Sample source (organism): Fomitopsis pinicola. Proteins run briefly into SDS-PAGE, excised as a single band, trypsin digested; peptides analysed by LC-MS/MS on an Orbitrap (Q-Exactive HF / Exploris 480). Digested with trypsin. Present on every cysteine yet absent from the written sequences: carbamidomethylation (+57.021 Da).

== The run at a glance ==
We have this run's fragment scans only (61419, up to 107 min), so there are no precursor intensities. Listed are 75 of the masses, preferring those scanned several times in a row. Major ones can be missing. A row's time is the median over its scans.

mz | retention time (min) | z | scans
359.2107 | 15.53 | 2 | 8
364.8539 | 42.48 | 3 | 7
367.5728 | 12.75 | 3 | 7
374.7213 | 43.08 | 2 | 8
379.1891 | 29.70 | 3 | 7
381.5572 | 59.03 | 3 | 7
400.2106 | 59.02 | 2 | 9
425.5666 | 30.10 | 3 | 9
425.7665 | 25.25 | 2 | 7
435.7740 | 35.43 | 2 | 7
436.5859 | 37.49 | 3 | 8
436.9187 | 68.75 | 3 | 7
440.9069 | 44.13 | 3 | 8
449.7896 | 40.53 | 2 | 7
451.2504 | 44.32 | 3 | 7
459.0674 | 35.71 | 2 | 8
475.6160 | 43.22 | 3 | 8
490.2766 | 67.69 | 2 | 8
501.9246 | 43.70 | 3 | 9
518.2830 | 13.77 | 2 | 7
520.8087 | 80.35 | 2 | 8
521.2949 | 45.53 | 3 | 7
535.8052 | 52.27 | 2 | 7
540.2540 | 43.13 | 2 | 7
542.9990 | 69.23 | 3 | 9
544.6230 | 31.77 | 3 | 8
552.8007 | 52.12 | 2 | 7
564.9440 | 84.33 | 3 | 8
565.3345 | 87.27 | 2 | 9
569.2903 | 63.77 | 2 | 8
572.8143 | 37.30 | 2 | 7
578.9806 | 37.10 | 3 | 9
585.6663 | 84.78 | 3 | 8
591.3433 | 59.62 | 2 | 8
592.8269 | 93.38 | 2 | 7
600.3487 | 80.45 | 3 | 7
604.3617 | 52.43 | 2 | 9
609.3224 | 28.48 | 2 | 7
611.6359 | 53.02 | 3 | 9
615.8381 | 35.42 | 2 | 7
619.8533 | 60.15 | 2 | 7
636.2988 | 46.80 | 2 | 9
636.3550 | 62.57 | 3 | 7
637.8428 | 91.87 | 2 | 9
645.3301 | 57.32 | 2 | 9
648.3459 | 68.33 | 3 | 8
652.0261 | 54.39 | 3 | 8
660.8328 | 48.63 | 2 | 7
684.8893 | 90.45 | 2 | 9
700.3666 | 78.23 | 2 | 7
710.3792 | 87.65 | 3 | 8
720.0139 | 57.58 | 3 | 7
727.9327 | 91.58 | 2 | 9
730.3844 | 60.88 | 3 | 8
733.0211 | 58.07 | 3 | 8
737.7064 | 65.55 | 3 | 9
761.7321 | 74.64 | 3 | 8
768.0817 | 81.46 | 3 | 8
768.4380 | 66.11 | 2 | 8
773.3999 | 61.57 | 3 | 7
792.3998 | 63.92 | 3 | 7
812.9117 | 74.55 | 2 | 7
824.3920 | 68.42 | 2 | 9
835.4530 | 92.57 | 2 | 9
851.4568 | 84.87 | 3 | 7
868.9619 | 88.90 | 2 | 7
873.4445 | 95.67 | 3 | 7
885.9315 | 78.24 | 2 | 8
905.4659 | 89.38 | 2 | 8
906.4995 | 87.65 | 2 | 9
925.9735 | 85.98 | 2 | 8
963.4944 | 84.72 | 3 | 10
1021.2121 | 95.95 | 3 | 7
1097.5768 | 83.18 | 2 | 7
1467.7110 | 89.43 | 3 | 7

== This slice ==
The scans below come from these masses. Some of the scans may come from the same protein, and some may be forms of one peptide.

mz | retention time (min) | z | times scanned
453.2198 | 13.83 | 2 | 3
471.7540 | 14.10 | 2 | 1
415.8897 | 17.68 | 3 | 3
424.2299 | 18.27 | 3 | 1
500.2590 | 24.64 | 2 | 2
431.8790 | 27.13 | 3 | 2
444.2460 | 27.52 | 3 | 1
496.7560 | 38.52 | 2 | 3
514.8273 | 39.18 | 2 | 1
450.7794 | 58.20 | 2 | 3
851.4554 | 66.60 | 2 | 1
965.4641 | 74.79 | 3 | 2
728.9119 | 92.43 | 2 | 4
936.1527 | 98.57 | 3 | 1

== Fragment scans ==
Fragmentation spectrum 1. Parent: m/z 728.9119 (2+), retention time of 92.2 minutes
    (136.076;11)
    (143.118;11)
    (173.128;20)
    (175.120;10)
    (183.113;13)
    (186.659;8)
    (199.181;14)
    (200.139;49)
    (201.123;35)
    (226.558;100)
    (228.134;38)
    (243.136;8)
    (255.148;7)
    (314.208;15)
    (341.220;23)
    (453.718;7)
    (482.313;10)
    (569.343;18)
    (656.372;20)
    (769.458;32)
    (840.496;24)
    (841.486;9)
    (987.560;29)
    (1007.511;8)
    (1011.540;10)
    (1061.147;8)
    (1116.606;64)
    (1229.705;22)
Peptide candidates:
#1 NLIEFALSSPLPR [0.99]
From: Polyketide synthase-like phosphopantetheine-binding domain-containing protein (FOMPIDRAFT_1026200, S8DLR4, Fomitopsis schrenkii)
Ion assignments:
    (136.076;11) = ?
    (143.118;11) = ?
    (173.128;20) = int(LS-CO)
    (175.120;10) = y1
    (183.113;13) = int(LS-H2O)
    (186.659;8) = ?
    (199.181;14) = ?
    (200.139;49) = a2
    (201.123;35) = int(LS)
    (226.558;100) = ?
    (228.134;38) = b2
    (243.136;8) = int(IE)
    (255.148;7) = y2-NH3
    (314.208;15) = ?
    (341.220;23) = b3
    (453.718;7) = ?
    (482.313;10) = y4
    (569.343;18) = y5
    (656.372;20) = y6
    (769.458;32) = y7
    (840.496;24) = y8
    (841.486;9) = ?
    (987.560;29) = y9
    (1007.511;8) = ?
    (1011.540;10) = ?
    (1061.147;8) = ?
    (1116.606;64) = y10
    (1229.705;22) = y11

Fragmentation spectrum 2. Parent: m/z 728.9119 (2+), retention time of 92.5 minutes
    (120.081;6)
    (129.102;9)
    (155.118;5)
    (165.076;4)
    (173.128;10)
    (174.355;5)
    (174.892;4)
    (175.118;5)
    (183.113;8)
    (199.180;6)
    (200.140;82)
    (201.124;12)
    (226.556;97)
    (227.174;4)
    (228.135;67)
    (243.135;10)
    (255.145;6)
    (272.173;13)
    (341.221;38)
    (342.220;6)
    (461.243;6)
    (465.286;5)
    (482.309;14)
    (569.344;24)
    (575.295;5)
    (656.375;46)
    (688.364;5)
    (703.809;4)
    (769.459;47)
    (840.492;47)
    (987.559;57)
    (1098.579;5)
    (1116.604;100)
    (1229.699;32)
The same precursor as scan 1 and at about the same time. The peaks in common include scan 1's y4, y5, y6, y7, y8, y9, y10 and y11.
Peptide candidates:
#1 NLIEFALSSPLPR [0.99]
From: Polyketide synthase-like phosphopantetheine-binding domain-containing protein (FOMPIDRAFT_1026200, S8DLR4, Fomitopsis schrenkii)
Ion assignments:
    (120.081;6) = F immonium
    (129.102;9) = ?
    (155.118;5) = ?
    (165.076;4) = ?
    (173.128;10) = int(LS-CO)
    (174.355;5) = ?
    (174.892;4) = ?
    (175.118;5) = y1
    (183.113;8) = int(LS-H2O)
    (199.180;6) = int(LI-CO)
    (200.140;82) = a2
    (201.124;12) = int(LS)
    (226.556;97) = ?
    (227.174;4) = int(LI)
    (228.135;67) = b2
    (243.135;10) = int(IE)
    (255.145;6) = y2-NH3
    (272.173;13) = y2
    (341.221;38) = b3
    (342.220;6) = ?
    (461.243;6) = int(IEFA)
    (465.286;5) = y4-NH3
    (482.309;14) = y4
    (569.344;24) = y5
    (575.295;5) = ?
    (656.375;46) = y6
    (688.364;5) = b6
    (703.809;4) = ?
    (769.459;47) = y7
    (840.492;47) = y8
    (987.559;57) = y9
    (1098.579;5) = y10-H2O
    (1116.604;100) = y10
    (1229.699;32) = y11

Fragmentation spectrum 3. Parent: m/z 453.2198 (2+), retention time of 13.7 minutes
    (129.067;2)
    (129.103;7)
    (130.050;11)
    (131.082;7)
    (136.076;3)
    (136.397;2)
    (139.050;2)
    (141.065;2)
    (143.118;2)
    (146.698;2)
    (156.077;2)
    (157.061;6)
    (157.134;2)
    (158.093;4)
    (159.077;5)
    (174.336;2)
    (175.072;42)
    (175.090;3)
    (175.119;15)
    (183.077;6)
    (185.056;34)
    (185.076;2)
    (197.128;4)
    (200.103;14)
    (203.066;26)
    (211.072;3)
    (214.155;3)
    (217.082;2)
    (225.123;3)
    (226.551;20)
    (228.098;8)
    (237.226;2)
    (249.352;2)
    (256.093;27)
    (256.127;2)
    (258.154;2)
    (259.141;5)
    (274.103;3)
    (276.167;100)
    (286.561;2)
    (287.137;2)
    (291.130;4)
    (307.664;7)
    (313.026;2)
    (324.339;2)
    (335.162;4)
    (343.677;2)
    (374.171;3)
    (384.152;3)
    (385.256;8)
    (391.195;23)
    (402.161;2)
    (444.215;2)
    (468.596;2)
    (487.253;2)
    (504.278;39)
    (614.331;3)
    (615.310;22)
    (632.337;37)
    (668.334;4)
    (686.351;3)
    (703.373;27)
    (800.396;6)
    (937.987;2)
Peptide candidates:
#1 DSAQLDTR [0.99]
From: Polyketide synthase-like phosphopantetheine-binding domain-containing protein (FOMPIDRAFT_1026200, S8DLR4, Fomitopsis schrenkii)
Ion assignments:
    (129.067;2) = ?
    (129.103;7) = ?
    (130.050;11) = ?
    (131.082;7) = int(SA-CO)
    (136.076;3) = ?
    (136.397;2) = ?
    (139.050;2) = ?
    (141.065;2) = int(SA-H2O)
    (143.118;2) = ?
    (146.698;2) = ?
    (156.077;2) = ?
    (157.061;6) = ?
    (157.134;2) = ?
    (158.093;4) = y1-NH3
    (159.077;5) = int(SA)
    (174.336;2) = ?
    (175.072;42) = a2
    (175.090;3) = ?
    (175.119;15) = y1
    (183.077;6) = ?
    (185.056;34) = b2-H2O
    (185.076;2) = ?
    (197.128;4) = ?
    (200.103;14) = int(AQ)
    (203.066;26) = b2
    (211.072;3) = ?
    (214.155;3) = ?
    (217.082;2) = int(DT)
    (225.123;3) = ?
    (226.551;20) = ?
    (228.098;8) = ?
    (237.226;2) = ?
    (249.352;2) = ?
    (256.093;27) = b3-H2O
    (256.127;2) = ?
    (258.154;2) = y2-H2O
    (259.141;5) = y2-NH3
    (274.103;3) = b3
    (276.167;100) = y2
    (286.561;2) = ?
    (287.137;2) = int(SAQ)
    (291.130;4) = ?
    (307.664;7) = y5-H2O^2
    (313.026;2) = ?
    (324.339;2) = ?
    (335.162;4) = ?
    (343.677;2) = y6-NH3^2
    (374.171;3) = y3-NH3
    (384.152;3) = b4-H2O
    (385.256;8) = ?
    (391.195;23) = y3
    (402.161;2) = b4
    (444.215;2) = parent-H2O^2
    (468.596;2) = ?
    (487.253;2) = y4-NH3
    (504.278;39) = y4
    (614.331;3) = y5-H2O
    (615.310;22) = y5-NH3
    (632.337;37) = y5
    (668.334;4) = ?
    (686.351;3) = y6-NH3
    (703.373;27) = y6
    (800.396;6) = ?
    (937.987;2) = ?

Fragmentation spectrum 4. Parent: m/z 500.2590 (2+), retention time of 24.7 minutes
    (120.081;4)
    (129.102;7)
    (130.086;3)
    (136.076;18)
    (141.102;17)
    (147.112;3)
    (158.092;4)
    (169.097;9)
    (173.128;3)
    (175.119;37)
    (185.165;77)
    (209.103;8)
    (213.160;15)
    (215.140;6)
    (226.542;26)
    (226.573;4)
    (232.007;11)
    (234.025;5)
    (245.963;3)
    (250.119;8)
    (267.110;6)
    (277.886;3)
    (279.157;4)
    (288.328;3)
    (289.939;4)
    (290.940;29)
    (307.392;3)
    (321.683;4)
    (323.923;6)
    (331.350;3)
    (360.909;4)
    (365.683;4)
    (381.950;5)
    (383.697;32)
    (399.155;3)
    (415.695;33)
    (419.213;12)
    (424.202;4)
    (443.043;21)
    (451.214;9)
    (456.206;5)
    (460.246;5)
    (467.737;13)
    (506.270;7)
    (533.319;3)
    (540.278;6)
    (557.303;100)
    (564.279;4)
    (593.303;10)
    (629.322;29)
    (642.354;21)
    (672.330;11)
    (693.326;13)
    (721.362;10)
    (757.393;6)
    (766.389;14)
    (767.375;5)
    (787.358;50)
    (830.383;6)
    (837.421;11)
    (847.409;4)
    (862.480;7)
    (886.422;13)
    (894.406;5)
Peptide candidates:
#1 LVDDPAVDR [0.99]
From: Polyketide synthase-like phosphopantetheine-binding domain-containing protein (FOMPIDRAFT_1026200, S8DLR4, Fomitopsis schrenkii)
Ion assignments:
    (120.081;4) = ?
    (129.102;7) = ?
    (130.086;3) = ?
    (136.076;18) = ?
    (141.102;17) = int(PA-CO)
    (147.112;3) = ?
    (158.092;4) = y1-NH3
    (169.097;9) = int(PA)
    (173.128;3) = ?
    (175.119;37) = y1
    (185.165;77) = a2
    (209.103;8) = ?
    (213.160;15) = b2
    (215.140;6) = ?
    (226.542;26) = ?
    (226.573;4) = ?
    (232.007;11) = ?
    (234.025;5) = ?
    (245.963;3) = ?
    (250.119;8) = ?
    (267.110;6) = ?
    (277.886;3) = ?
    (279.157;4) = y5^2
    (288.328;3) = ?
    (289.939;4) = ?
    (290.940;29) = ?
    (307.392;3) = ?
    (321.683;4) = ?
    (323.923;6) = ?
    (331.350;3) = ?
    (360.909;4) = ?
    (365.683;4) = ?
    (381.950;5) = ?
    (383.697;32) = ?
    (399.155;3) = ?
    (415.695;33) = ?
    (419.213;12) = ?
    (424.202;4) = ?
    (443.043;21) = ?
    (451.214;9) = ?
    (456.206;5) = ?
    (460.246;5) = y4
    (467.737;13) = ?
    (506.270;7) = ?
    (533.319;3) = ?
    (540.278;6) = y5-NH3
    (557.303;100) = y5
    (564.279;4) = ?
    (593.303;10) = ?
    (629.322;29) = ?
    (642.354;21) = ?
    (672.330;11) = y6
    (693.326;13) = ?
    (721.362;10) = ?
    (757.393;6) = ?
    (766.389;14) = ?
    (767.375;5) = ?
    (787.358;50) = y7
    (830.383;6) = ?
    (837.421;11) = ?
    (847.409;4) = ?
    (862.480;7) = ?
    (886.422;13) = y8
    (894.406;5) = ?

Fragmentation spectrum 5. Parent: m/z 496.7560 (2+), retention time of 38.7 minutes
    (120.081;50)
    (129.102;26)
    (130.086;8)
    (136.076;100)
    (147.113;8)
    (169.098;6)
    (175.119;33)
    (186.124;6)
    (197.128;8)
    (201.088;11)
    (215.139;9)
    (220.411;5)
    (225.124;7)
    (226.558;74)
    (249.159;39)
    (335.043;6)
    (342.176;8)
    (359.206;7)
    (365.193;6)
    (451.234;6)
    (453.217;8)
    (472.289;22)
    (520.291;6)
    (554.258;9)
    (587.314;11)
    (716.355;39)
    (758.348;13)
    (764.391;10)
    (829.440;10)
Peptide candidates:
#1 YLEDLPSR [0.99]
From: Polyketide synthase-like phosphopantetheine-binding domain-containing protein (FOMPIDRAFT_1026200, S8DLR4, Fomitopsis schrenkii)
Ion assignments:
    (120.081;50) = ?
    (129.102;26) = ?
    (130.086;8) = ?
    (136.076;100) = Y immonium
    (147.113;8) = ?
    (169.098;6) = ?
    (175.119;33) = y1
    (186.124;6) = ?
    (197.128;8) = ?
    (201.088;11) = ?
    (215.139;9) = ?
    (220.411;5) = ?
    (225.124;7) = ?
    (226.558;74) = ?
    (249.159;39) = a2
    (335.043;6) = ?
    (342.176;8) = y3-NH3
    (359.206;7) = y3
    (365.193;6) = ?
    (451.234;6) = ?
    (453.217;8) = ?
    (472.289;22) = y4
    (520.291;6) = ?
    (554.258;9) = ?
    (587.314;11) = y5
    (716.355;39) = y6
    (758.348;13) = ?
    (764.391;10) = ?
    (829.440;10) = y7

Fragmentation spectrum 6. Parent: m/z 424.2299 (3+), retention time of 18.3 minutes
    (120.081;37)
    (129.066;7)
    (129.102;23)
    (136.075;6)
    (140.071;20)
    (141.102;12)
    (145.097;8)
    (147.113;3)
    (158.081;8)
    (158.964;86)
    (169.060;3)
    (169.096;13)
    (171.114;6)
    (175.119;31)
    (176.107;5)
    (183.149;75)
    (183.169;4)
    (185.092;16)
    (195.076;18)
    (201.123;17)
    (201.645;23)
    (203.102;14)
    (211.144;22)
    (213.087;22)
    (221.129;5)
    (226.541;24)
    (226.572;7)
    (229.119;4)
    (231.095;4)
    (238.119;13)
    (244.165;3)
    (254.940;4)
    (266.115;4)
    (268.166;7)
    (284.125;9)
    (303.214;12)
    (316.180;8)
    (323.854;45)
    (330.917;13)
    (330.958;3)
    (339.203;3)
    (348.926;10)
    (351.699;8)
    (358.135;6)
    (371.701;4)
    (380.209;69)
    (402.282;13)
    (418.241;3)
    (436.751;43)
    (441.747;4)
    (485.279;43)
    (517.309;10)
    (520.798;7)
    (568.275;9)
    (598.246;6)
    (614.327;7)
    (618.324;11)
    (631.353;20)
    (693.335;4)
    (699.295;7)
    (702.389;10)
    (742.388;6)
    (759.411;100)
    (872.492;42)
Peptide candidates:
#1 ETAPLGANDVKR [0.99]
From: Polyketide synthase-like phosphopantetheine-binding domain-containing protein (FOMPIDRAFT_1026200, S8DLR4, Fomitopsis schrenkii)
Ion assignments:
    (120.081;37) = ?
    (129.066;7) = int(GA)
    (129.102;23) = ?
    (136.075;6) = ?
    (140.071;20) = ?
    (141.102;12) = int(AP-CO)
    (145.097;8) = ?
    (147.113;3) = ?
    (158.081;8) = ?
    (158.964;86) = ?
    (169.060;3) = ?
    (169.096;13) = int(AP)
    (171.114;6) = int(LG)
    (175.119;31) = y1
    (176.107;5) = ?
    (183.149;75) = int(PL-CO)
    (183.169;4) = ?
    (185.092;16) = ?
    (195.076;18) = ?
    (201.123;17) = ?
    (201.645;23) = y3^2
    (203.102;14) = a2
    (211.144;22) = int(PL)
    (213.087;22) = b2-H2O
    (221.129;5) = ?
    (226.541;24) = ?
    (226.572;7) = ?
    (229.119;4) = ?
    (231.095;4) = b2
    (238.119;13) = ?
    (244.165;3) = ?
    (254.940;4) = ?
    (266.115;4) = ?
    (268.166;7) = int(PLG)
    (284.125;9) = b3-H2O
    (303.214;12) = y2
    (316.180;8) = y5^2
    (323.854;45) = y9^3
    (330.917;13) = ?
    (330.958;3) = ?
    (339.203;3) = int(APLG)
    (348.926;10) = ?
    (351.699;8) = y6^2
    (358.135;6) = int(GAND)
    (371.701;4) = ?
    (380.209;69) = y7^2
    (402.282;13) = y3
    (418.241;3) = ?
    (436.751;43) = y8^2
    (441.747;4) = ?
    (485.279;43) = y9^2
    (517.309;10) = y4
    (520.798;7) = y10^2
    (568.275;9) = int(PLGAND)
    (598.246;6) = ?
    (614.327;7) = y5-NH3
    (618.324;11) = ?
    (631.353;20) = y5
    (693.335;4) = ?
    (699.295;7) = ?
    (702.389;10) = y6
    (742.388;6) = y7-NH3
    (759.411;100) = y7
    (872.492;42) = y8

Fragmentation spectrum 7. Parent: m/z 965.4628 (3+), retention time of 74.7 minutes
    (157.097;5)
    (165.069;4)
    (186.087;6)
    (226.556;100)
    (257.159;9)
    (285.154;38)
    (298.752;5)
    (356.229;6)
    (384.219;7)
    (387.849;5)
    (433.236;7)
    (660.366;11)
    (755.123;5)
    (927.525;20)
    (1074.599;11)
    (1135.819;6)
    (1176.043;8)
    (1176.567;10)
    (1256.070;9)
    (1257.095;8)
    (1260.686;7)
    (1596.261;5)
Peptide candidates:
#1 VGQVCGGPNGAWNAHEWFPAVVQSAQK [0.90]
From: Polyketide synthase-like phosphopantetheine-binding domain-containing protein (FOMPIDRAFT_1026200, S8DLR4, Fomitopsis schrenkii)
Ion assignments:
    (157.097;5) = b2
    (165.069;4) = ?
    (186.087;6) = int(GQ)
    (226.556;100) = ?
    (257.159;9) = a3
    (285.154;38) = b3
    (298.752;5) = ?
    (356.229;6) = a4
    (384.219;7) = b4
    (387.849;5) = ?
    (433.236;7) = y4
    (660.366;11) = y6
    (755.123;5) = ?
    (927.525;20) = y9
    (1074.599;11) = y10
    (1135.819;6) = ?
    (1176.043;8) = ?
    (1176.567;10) = ?
    (1256.070;9) = y23^2
    (1257.095;8) = ?
    (1260.686;7) = y11
    (1596.261;5) = ?

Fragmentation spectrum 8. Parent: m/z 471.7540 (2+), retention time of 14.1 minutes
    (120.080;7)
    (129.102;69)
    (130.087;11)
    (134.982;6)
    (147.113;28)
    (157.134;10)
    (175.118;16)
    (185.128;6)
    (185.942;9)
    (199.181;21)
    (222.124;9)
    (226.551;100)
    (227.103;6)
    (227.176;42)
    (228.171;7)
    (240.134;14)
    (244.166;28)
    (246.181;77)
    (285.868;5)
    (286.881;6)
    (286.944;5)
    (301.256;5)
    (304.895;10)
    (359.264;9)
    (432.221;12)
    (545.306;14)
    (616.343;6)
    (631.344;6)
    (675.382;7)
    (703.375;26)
Peptide candidates:
#1 [Gln->pyro-Glu]-QKSALQER [0.99]
From: Polyketide synthase-like phosphopantetheine-binding domain-containing protein (FOMPIDRAFT_1026200, S8DLR4, Fomitopsis schrenkii)
Ion assignments:
    (120.080;7) = ?
    (129.102;69) = ?
    (130.087;11) = ?
    (134.982;6) = ?
    (147.113;28) = ?
    (157.134;10) = ?
    (175.118;16) = y1
    (185.128;6) = ?
    (185.942;9) = ?
    (199.181;21) = ?
    (222.124;9) = b2-H2O
    (226.551;100) = ?
    (227.103;6) = ?
    (227.176;42) = ?
    (228.171;7) = ?
    (240.134;14) = b2
    (244.166;28) = ?
    (246.181;77) = ?
    (285.868;5) = ?
    (286.881;6) = ?
    (286.944;5) = ?
    (301.256;5) = ?
    (304.895;10) = ?
    (359.264;9) = ?
    (432.221;12) = y3
    (545.306;14) = y4
    (616.343;6) = y5
    (631.344;6) = ?
    (675.382;7) = ?
    (703.375;26) = y6

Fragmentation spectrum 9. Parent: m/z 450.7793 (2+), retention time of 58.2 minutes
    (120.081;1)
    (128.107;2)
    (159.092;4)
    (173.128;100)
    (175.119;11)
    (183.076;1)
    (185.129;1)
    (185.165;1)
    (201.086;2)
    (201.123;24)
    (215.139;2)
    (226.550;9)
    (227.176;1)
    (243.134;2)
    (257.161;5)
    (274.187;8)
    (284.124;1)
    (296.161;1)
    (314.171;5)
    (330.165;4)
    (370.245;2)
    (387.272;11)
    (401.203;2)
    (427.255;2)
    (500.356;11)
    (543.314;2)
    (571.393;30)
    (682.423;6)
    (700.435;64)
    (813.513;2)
Peptide candidates:
#1 SLEALIVR [0.99]
From: Polyketide synthase-like phosphopantetheine-binding domain-containing protein (FOMPIDRAFT_1026200, S8DLR4, Fomitopsis schrenkii)
Ion assignments:
    (120.081;1) = ?
    (128.107;2) = ?
    (159.092;4) = ?
    (173.128;100) = a2
    (175.119;11) = y1
    (183.076;1) = int(EA-H2O)
    (185.129;1) = int(AL)
    (185.165;1) = ?
    (201.086;2) = int(EA)
    (201.123;24) = b2
    (215.139;2) = int(LE-CO)
    (226.550;9) = ?
    (227.176;1) = int(LI)
    (243.134;2) = int(LE)
    (257.161;5) = y2-NH3
    (274.187;8) = y2
    (284.124;1) = ?
    (296.161;1) = int(LEA-H2O)
    (314.171;5) = int(LEA)
    (330.165;4) = b3
    (370.245;2) = y3-NH3
    (387.272;11) = y3
    (401.203;2) = b4
    (427.255;2) = int(LEAL)
    (500.356;11) = y4
    (543.314;2) = ?
    (571.393;30) = y5
    (682.423;6) = y6-H2O
    (700.435;64) = y6
    (813.513;2) = y7

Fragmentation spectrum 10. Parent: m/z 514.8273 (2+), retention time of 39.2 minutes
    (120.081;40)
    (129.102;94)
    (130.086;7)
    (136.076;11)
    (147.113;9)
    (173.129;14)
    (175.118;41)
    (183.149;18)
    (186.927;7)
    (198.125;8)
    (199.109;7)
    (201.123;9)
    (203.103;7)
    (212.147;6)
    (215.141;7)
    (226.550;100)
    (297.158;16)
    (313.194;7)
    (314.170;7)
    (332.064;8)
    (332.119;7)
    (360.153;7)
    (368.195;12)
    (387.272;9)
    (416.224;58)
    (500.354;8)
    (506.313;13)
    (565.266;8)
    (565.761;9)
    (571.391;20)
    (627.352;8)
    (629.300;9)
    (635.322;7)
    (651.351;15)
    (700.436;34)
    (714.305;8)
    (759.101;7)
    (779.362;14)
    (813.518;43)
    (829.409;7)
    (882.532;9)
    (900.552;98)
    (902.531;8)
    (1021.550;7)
Relative to scan 9, the neutral mass is about 128.10 Da heavier. The peaks in common include scan 9's y1, y3, y4, y5, y6 and y7.
Peptide candidates:
#1 KSLEALIVR [0.99]
From: Polyketide synthase-like phosphopantetheine-binding domain-containing protein (FOMPIDRAFT_1026200, S8DLR4, Fomitopsis schrenkii)
Ion assignments:
    (120.081;40) = ?
    (129.102;94) = ?
    (130.086;7) = ?
    (136.076;11) = ?
    (147.113;9) = ?
    (173.129;14) = ?
    (175.118;41) = y1
    (183.149;18) = ?
    (186.927;7) = ?
    (198.125;8) = b2-H2O
    (199.109;7) = b2-NH3
    (201.123;9) = ?
    (203.103;7) = ?
    (212.147;6) = ?
    (215.141;7) = ?
    (226.550;100) = ?
    (297.158;16) = ?
    (313.194;7) = ?
    (314.170;7) = int(LEA)
    (332.064;8) = ?
    (332.119;7) = ?
    (360.153;7) = ?
    (368.195;12) = ?
    (387.272;9) = y3
    (416.224;58) = ?
    (500.354;8) = y4
    (506.313;13) = parent-NH3^2
    (565.266;8) = ?
    (565.761;9) = ?
    (571.391;20) = y5
    (627.352;8) = ?
    (629.300;9) = ?
    (635.322;7) = ?
    (651.351;15) = ?
    (700.436;34) = y6
    (714.305;8) = ?
    (759.101;7) = ?
    (779.362;14) = ?
    (813.518;43) = y7
    (829.409;7) = ?
    (882.532;9) = y8-H2O
    (900.552;98) = y8
    (902.531;8) = ?
    (1021.550;7) = ?

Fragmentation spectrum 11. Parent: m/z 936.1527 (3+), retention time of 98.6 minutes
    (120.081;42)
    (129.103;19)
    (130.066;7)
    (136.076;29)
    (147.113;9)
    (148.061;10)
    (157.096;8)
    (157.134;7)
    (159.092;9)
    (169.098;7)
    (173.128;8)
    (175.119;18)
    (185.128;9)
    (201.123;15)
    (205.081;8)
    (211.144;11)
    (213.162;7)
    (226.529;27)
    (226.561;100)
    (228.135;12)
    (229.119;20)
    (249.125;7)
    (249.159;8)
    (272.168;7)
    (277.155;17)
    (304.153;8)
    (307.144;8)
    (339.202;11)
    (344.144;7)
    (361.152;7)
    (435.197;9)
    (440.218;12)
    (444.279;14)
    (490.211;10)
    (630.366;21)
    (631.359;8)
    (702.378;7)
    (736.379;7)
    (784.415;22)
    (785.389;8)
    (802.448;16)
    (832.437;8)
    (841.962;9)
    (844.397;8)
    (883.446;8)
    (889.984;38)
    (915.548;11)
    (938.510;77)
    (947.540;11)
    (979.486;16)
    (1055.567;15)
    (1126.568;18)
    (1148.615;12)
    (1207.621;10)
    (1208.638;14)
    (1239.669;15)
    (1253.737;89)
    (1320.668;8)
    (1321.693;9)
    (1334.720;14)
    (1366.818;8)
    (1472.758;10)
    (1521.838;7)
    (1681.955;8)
Peptide candidates:
#1 VEDSTQASIPPPLHWDLVTALDFVR [0.90]
From: Polyketide synthase-like phosphopantetheine-binding domain-containing protein (FOMPIDRAFT_1026200, S8DLR4, Fomitopsis schrenkii)
Ion assignments:
    (120.081;42) = F immonium
    (129.103;19) = ?
    (130.066;7) = ?
    (136.076;29) = ?
    (147.113;9) = ?
    (148.061;10) = ?
    (157.096;8) = ?
    (157.134;7) = ?
    (159.092;9) = W immonium
    (169.098;7) = ?
    (173.128;8) = ?
    (175.119;18) = y1
    (185.128;9) = ?
    (201.123;15) = a2
    (205.081;8) = ?
    (211.144;11) = ?
    (213.162;7) = ?
    (226.529;27) = ?
    (226.561;100) = ?
    (228.135;12) = ?
    (229.119;20) = b2
    (249.125;7) = ?
    (249.159;8) = ?
    (272.168;7) = ?
    (277.155;17) = ?
    (304.153;8) = ?
    (307.144;8) = ?
    (339.202;11) = ?
    (344.144;7) = b3
    (361.152;7) = ?
    (435.197;9) = ?
    (440.218;12) = ?
    (444.279;14) = ?
    (490.211;10) = ?
    (630.366;21) = ?
    (631.359;8) = y5-H2O
    (702.378;7) = ?
    (736.379;7) = y12^2
    (784.415;22) = y13-NH3^2
    (785.389;8) = ?
    (802.448;16) = ?
    (832.437;8) = y14-H2O^2
    (841.962;9) = ?
    (844.397;8) = ?
    (883.446;8) = ?
    (889.984;38) = y15^2
    (915.548;11) = ?
    (938.510;77) = y16^2
    (947.540;11) = ?
    (979.486;16) = ?
    (1055.567;15) = ?
    (1126.568;18) = ?
    (1148.615;12) = y10
    (1207.621;10) = ?
    (1208.638;14) = ?
    (1239.669;15) = ?
    (1253.737;89) = ?
    (1320.668;8) = ?
    (1321.693;9) = ?
    (1334.720;14) = y11
    (1366.818;8) = ?
    (1472.758;10) = b14
    (1521.838;7) = ?
    (1681.955;8) = ?

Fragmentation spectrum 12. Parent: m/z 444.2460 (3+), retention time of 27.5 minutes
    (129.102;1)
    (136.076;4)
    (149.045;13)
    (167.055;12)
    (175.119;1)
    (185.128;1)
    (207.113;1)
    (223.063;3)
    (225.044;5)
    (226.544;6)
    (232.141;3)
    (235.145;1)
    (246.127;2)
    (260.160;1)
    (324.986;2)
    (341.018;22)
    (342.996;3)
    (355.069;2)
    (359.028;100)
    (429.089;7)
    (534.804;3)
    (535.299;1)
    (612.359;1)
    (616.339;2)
Peptide candidates:
#1 VYALNRPAVDGR [0.90]
From: Polyketide synthase-like phosphopantetheine-binding domain-containing protein (FOMPIDRAFT_1026200, S8DLR4, Fomitopsis schrenkii)
Ion assignments:
    (129.102;1) = ?
    (136.076;4) = Y immonium
    (149.045;13) = ?
    (167.055;12) = ?
    (175.119;1) = y1
    (185.128;1) = ?
    (207.113;1) = ?
    (223.063;3) = ?
    (225.044;5) = ?
    (226.544;6) = ?
    (232.141;3) = y2
    (235.145;1) = a2
    (246.127;2) = ?
    (260.160;1) = ?
    (324.986;2) = ?
    (341.018;22) = ?
    (342.996;3) = ?
    (355.069;2) = ?
    (359.028;100) = ?
    (429.089;7) = ?
    (534.804;3) = y10^2
    (535.299;1) = ?
    (612.359;1) = ?
    (616.339;2) = y11^2

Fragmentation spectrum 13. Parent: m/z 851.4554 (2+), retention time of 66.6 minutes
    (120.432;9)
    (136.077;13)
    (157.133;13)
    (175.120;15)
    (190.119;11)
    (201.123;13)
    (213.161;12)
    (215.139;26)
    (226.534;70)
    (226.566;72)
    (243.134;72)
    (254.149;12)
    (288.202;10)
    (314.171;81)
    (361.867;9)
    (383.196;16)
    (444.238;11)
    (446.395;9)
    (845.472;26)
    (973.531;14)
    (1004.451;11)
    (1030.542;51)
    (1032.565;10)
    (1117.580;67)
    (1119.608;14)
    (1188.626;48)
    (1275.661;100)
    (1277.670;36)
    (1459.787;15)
Peptide candidates:
#1 LEALSASGQSEVELLR [0.99]
From: Polyketide synthase-like phosphopantetheine-binding domain-containing protein (FOMPIDRAFT_1026200, S8DLR4, Fomitopsis schrenkii)
Ion assignments:
    (120.432;9) = ?
    (136.077;13) = ?
    (157.133;13) = ?
    (175.120;15) = y1
    (190.119;11) = ?
    (201.123;13) = int(LS)
    (213.161;12) = ?
    (215.139;26) = a2
    (226.534;70) = ?
    (226.566;72) = ?
    (243.134;72) = b2
    (254.149;12) = ?
    (288.202;10) = y2
    (314.171;81) = b3
    (361.867;9) = ?
    (383.196;16) = ?
    (444.238;11) = ?
    (446.395;9) = ?
    (845.472;26) = y7
    (973.531;14) = y8
    (1004.451;11) = ?
    (1030.542;51) = y9
    (1032.565;10) = ?
    (1117.580;67) = y10
    (1119.608;14) = ?
    (1188.626;48) = y11
    (1275.661;100) = y12
    (1277.670;36) = ?
    (1459.787;15) = y14

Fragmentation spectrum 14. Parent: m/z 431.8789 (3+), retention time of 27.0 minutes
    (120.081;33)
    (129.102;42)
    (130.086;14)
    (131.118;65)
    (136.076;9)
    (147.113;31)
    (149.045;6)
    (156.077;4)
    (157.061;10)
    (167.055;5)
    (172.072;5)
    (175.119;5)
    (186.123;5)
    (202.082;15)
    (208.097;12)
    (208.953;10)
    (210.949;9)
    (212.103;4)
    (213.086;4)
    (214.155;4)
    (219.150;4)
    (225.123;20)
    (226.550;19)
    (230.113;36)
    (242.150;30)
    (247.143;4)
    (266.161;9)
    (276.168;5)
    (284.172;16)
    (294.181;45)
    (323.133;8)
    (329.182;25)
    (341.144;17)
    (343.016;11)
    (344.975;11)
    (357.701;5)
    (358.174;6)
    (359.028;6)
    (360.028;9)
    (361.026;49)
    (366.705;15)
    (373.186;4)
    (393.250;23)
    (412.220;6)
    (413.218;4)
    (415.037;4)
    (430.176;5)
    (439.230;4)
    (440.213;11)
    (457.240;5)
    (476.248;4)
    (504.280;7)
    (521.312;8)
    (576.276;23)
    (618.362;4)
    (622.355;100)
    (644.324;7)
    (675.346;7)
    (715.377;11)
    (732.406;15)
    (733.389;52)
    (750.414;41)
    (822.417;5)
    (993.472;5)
Peptide candidates:
#1 SNVGNFVYEHK [0.99]
From: Polyketide synthase-like phosphopantetheine-binding domain-containing protein (FOMPIDRAFT_1026200, S8DLR4, Fomitopsis schrenkii)
Ion assignments:
    (120.081;33) = F immonium
    (129.102;42) = y1-H2O
    (130.086;14) = y1-NH3
    (131.118;65) = ?
    (136.076;9) = Y immonium
    (147.113;31) = y1
    (149.045;6) = ?
    (156.077;4) = ?
    (157.061;10) = ?
    (167.055;5) = ?
    (172.072;5) = ?
    (175.119;5) = ?
    (186.123;5) = ?
    (202.082;15) = b2
    (208.097;12) = ?
    (208.953;10) = ?
    (210.949;9) = ?
    (212.103;4) = ?
    (213.086;4) = ?
    (214.155;4) = ?
    (219.150;4) = ?
    (225.123;20) = ?
    (226.550;19) = ?
    (230.113;36) = ?
    (242.150;30) = ?
    (247.143;4) = ?
    (266.161;9) = y2-H2O
    (276.168;5) = ?
    (284.172;16) = y2
    (294.181;45) = ?
    (323.133;8) = ?
    (329.182;25) = ?
    (341.144;17) = b4-NH3
    (343.016;11) = ?
    (344.975;11) = ?
    (357.701;5) = ?
    (358.174;6) = b4
    (359.028;6) = ?
    (360.028;9) = ?
    (361.026;49) = ?
    (366.705;15) = ?
    (373.186;4) = ?
    (393.250;23) = ?
    (412.220;6) = ?
    (413.218;4) = y3
    (415.037;4) = ?
    (430.176;5) = ?
    (439.230;4) = ?
    (440.213;11) = ?
    (457.240;5) = ?
    (476.248;4) = ?
    (504.280;7) = ?
    (521.312;8) = ?
    (576.276;23) = y4
    (618.362;4) = ?
    (622.355;100) = ?
    (644.324;7) = ?
    (675.346;7) = y5
    (715.377;11) = ?
    (732.406;15) = ?
    (733.389;52) = ?
    (750.414;41) = ?
    (822.417;5) = y6
    (993.472;5) = y8
Likely co-fragmented peptide: LQTQVFK, 2+, precursor 432.25. Ions: 242.15 is b2; 294.18 is y2; 393.25 is y3; 521.31 is y4; 622.36 is y5; 750.41 is y6

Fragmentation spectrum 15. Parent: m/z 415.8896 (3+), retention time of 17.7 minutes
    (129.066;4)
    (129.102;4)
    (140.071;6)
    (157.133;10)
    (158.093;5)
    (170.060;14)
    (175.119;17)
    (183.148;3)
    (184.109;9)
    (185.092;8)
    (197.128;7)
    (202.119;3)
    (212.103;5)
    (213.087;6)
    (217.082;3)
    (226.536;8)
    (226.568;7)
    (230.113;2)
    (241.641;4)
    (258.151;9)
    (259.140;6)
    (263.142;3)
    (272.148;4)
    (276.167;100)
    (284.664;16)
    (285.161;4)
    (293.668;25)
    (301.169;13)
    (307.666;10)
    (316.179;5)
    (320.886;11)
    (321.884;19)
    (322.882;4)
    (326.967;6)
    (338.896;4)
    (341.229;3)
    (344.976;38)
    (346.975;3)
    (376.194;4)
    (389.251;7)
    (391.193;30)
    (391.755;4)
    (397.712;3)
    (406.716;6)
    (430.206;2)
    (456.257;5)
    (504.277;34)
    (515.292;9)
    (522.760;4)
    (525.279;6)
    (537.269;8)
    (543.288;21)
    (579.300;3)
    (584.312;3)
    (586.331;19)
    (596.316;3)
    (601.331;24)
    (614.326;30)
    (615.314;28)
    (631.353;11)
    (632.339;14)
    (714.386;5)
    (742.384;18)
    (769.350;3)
Compared with scan 3, this peptide measures about 340.22 Da heavier. The peaks in common include that scan's y1, y2, y3, y4 and y5. Moved by the same mass: that scan's b2 to 543.29 (b5 here), b3 to 614.33 (b6 here), b4 to 742.38 (b7 here).
Peptide candidates:
#1 ALRDSAQLDTR [0.99]
From: Polyketide synthase-like phosphopantetheine-binding domain-containing protein (FOMPIDRAFT_1026200, S8DLR4, Fomitopsis schrenkii)
Ion assignments:
    (129.066;4) = ?
    (129.102;4) = ?
    (140.071;6) = ?
    (157.133;10) = a2
    (158.093;5) = y1-NH3
    (170.060;14) = ?
    (175.119;17) = y1
    (183.148;3) = ?
    (184.109;9) = ?
    (185.092;8) = ?
    (197.128;7) = ?
    (202.119;3) = ?
    (212.103;5) = ?
    (213.087;6) = ?
    (217.082;3) = int(DT)
    (226.536;8) = ?
    (226.568;7) = ?
    (230.113;2) = ?
    (241.641;4) = ?
    (258.151;9) = ?
    (259.140;6) = y2-NH3
    (263.142;3) = b5-H2O^2
    (272.148;4) = b5^2
    (276.167;100) = y2
    (284.664;16) = ?
    (285.161;4) = ?
    (293.668;25) = ?
    (301.169;13) = ?
    (307.666;10) = b6^2
    (316.179;5) = ?
    (320.886;11) = ?
    (321.884;19) = ?
    (322.882;4) = ?
    (326.967;6) = ?
    (338.896;4) = ?
    (341.229;3) = b3
    (344.976;38) = ?
    (346.975;3) = ?
    (376.194;4) = ?
    (389.251;7) = ?
    (391.193;30) = y3
    (391.755;4) = ?
    (397.712;3) = ?
    (406.716;6) = ?
    (430.206;2) = int(RDSA)
    (456.257;5) = b4
    (504.277;34) = y4
    (515.292;9) = a5
    (522.760;4) = y9-NH3^2
    (525.279;6) = b5-H2O
    (537.269;8) = ?
    (543.288;21) = b5
    (579.300;3) = y10-NH3^2
    (584.312;3) = ?
    (586.331;19) = a6
    (596.316;3) = b6-H2O
    (601.331;24) = ?
    (614.326;30) = b6
    (615.314;28) = y5-NH3
    (631.353;11) = ?
    (632.339;14) = y5
    (714.386;5) = a7
    (742.384;18) = b7
    (769.350;3) = ?

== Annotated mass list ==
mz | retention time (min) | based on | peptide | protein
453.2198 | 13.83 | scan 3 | DSAQLDTR | Polyketide synthase-like phosphopantetheine-binding domain-containing protein (S8DLR4)
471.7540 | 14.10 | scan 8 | [Gln->pyro-Glu]-QKSALQER | Polyketide synthase-like phosphopantetheine-binding domain-containing protein (S8DLR4)
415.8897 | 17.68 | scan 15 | ALRDSAQLDTR | Polyketide synthase-like phosphopantetheine-binding domain-containing protein (S8DLR4)
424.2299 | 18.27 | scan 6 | ETAPLGANDVKR | Polyketide synthase-like phosphopantetheine-binding domain-containing protein (S8DLR4)
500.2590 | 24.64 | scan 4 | LVDDPAVDR | Polyketide synthase-like phosphopantetheine-binding domain-containing protein (S8DLR4)
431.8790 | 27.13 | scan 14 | SNVGNFVYEHK | Polyketide synthase-like phosphopantetheine-binding domain-containing protein (S8DLR4)
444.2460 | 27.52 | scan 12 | VYALNRPAVDGR | Polyketide synthase-like phosphopantetheine-binding domain-containing protein (S8DLR4)
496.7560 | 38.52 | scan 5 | YLEDLPSR | Polyketide synthase-like phosphopantetheine-binding domain-containing protein (S8DLR4)
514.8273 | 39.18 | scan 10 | KSLEALIVR | Polyketide synthase-like phosphopantetheine-binding domain-containing protein (S8DLR4)
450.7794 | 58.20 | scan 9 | SLEALIVR | Polyketide synthase-like phosphopantetheine-binding domain-containing protein (S8DLR4)
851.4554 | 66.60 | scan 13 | LEALSASGQSEVELLR | Polyketide synthase-like phosphopantetheine-binding domain-containing protein (S8DLR4)
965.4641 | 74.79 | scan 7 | VGQVCGGPNGAWNAHEWFPAVVQSAQK | Polyketide synthase-like phosphopantetheine-binding domain-containing protein (S8DLR4)
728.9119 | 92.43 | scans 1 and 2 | NLIEFALSSPLPR | Polyketide synthase-like phosphopantetheine-binding domain-containing protein (S8DLR4)
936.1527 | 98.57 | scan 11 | VEDSTQASIPPPLHWDLVTALDFVR | Polyketide synthase-like phosphopantetheine-binding domain-containing protein (S8DLR4)

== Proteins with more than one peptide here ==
- Scans 1, 2, 3, 4, 5, 6, 7, 8, 9, 10, 11, 12, 13, 14 and 15: 14 peptides of Polyketide synthase-like phosphopantetheine-binding domain-containing protein (FOMPIDRAFT_1026200, S8DLR4, Fomitopsis schrenkii). These scans cover residues 569-593, 630-651, 689-696, 726-746, 752-759, 825-837, 891-926, 998-1013 and 1058-1069 of its 1080 residues.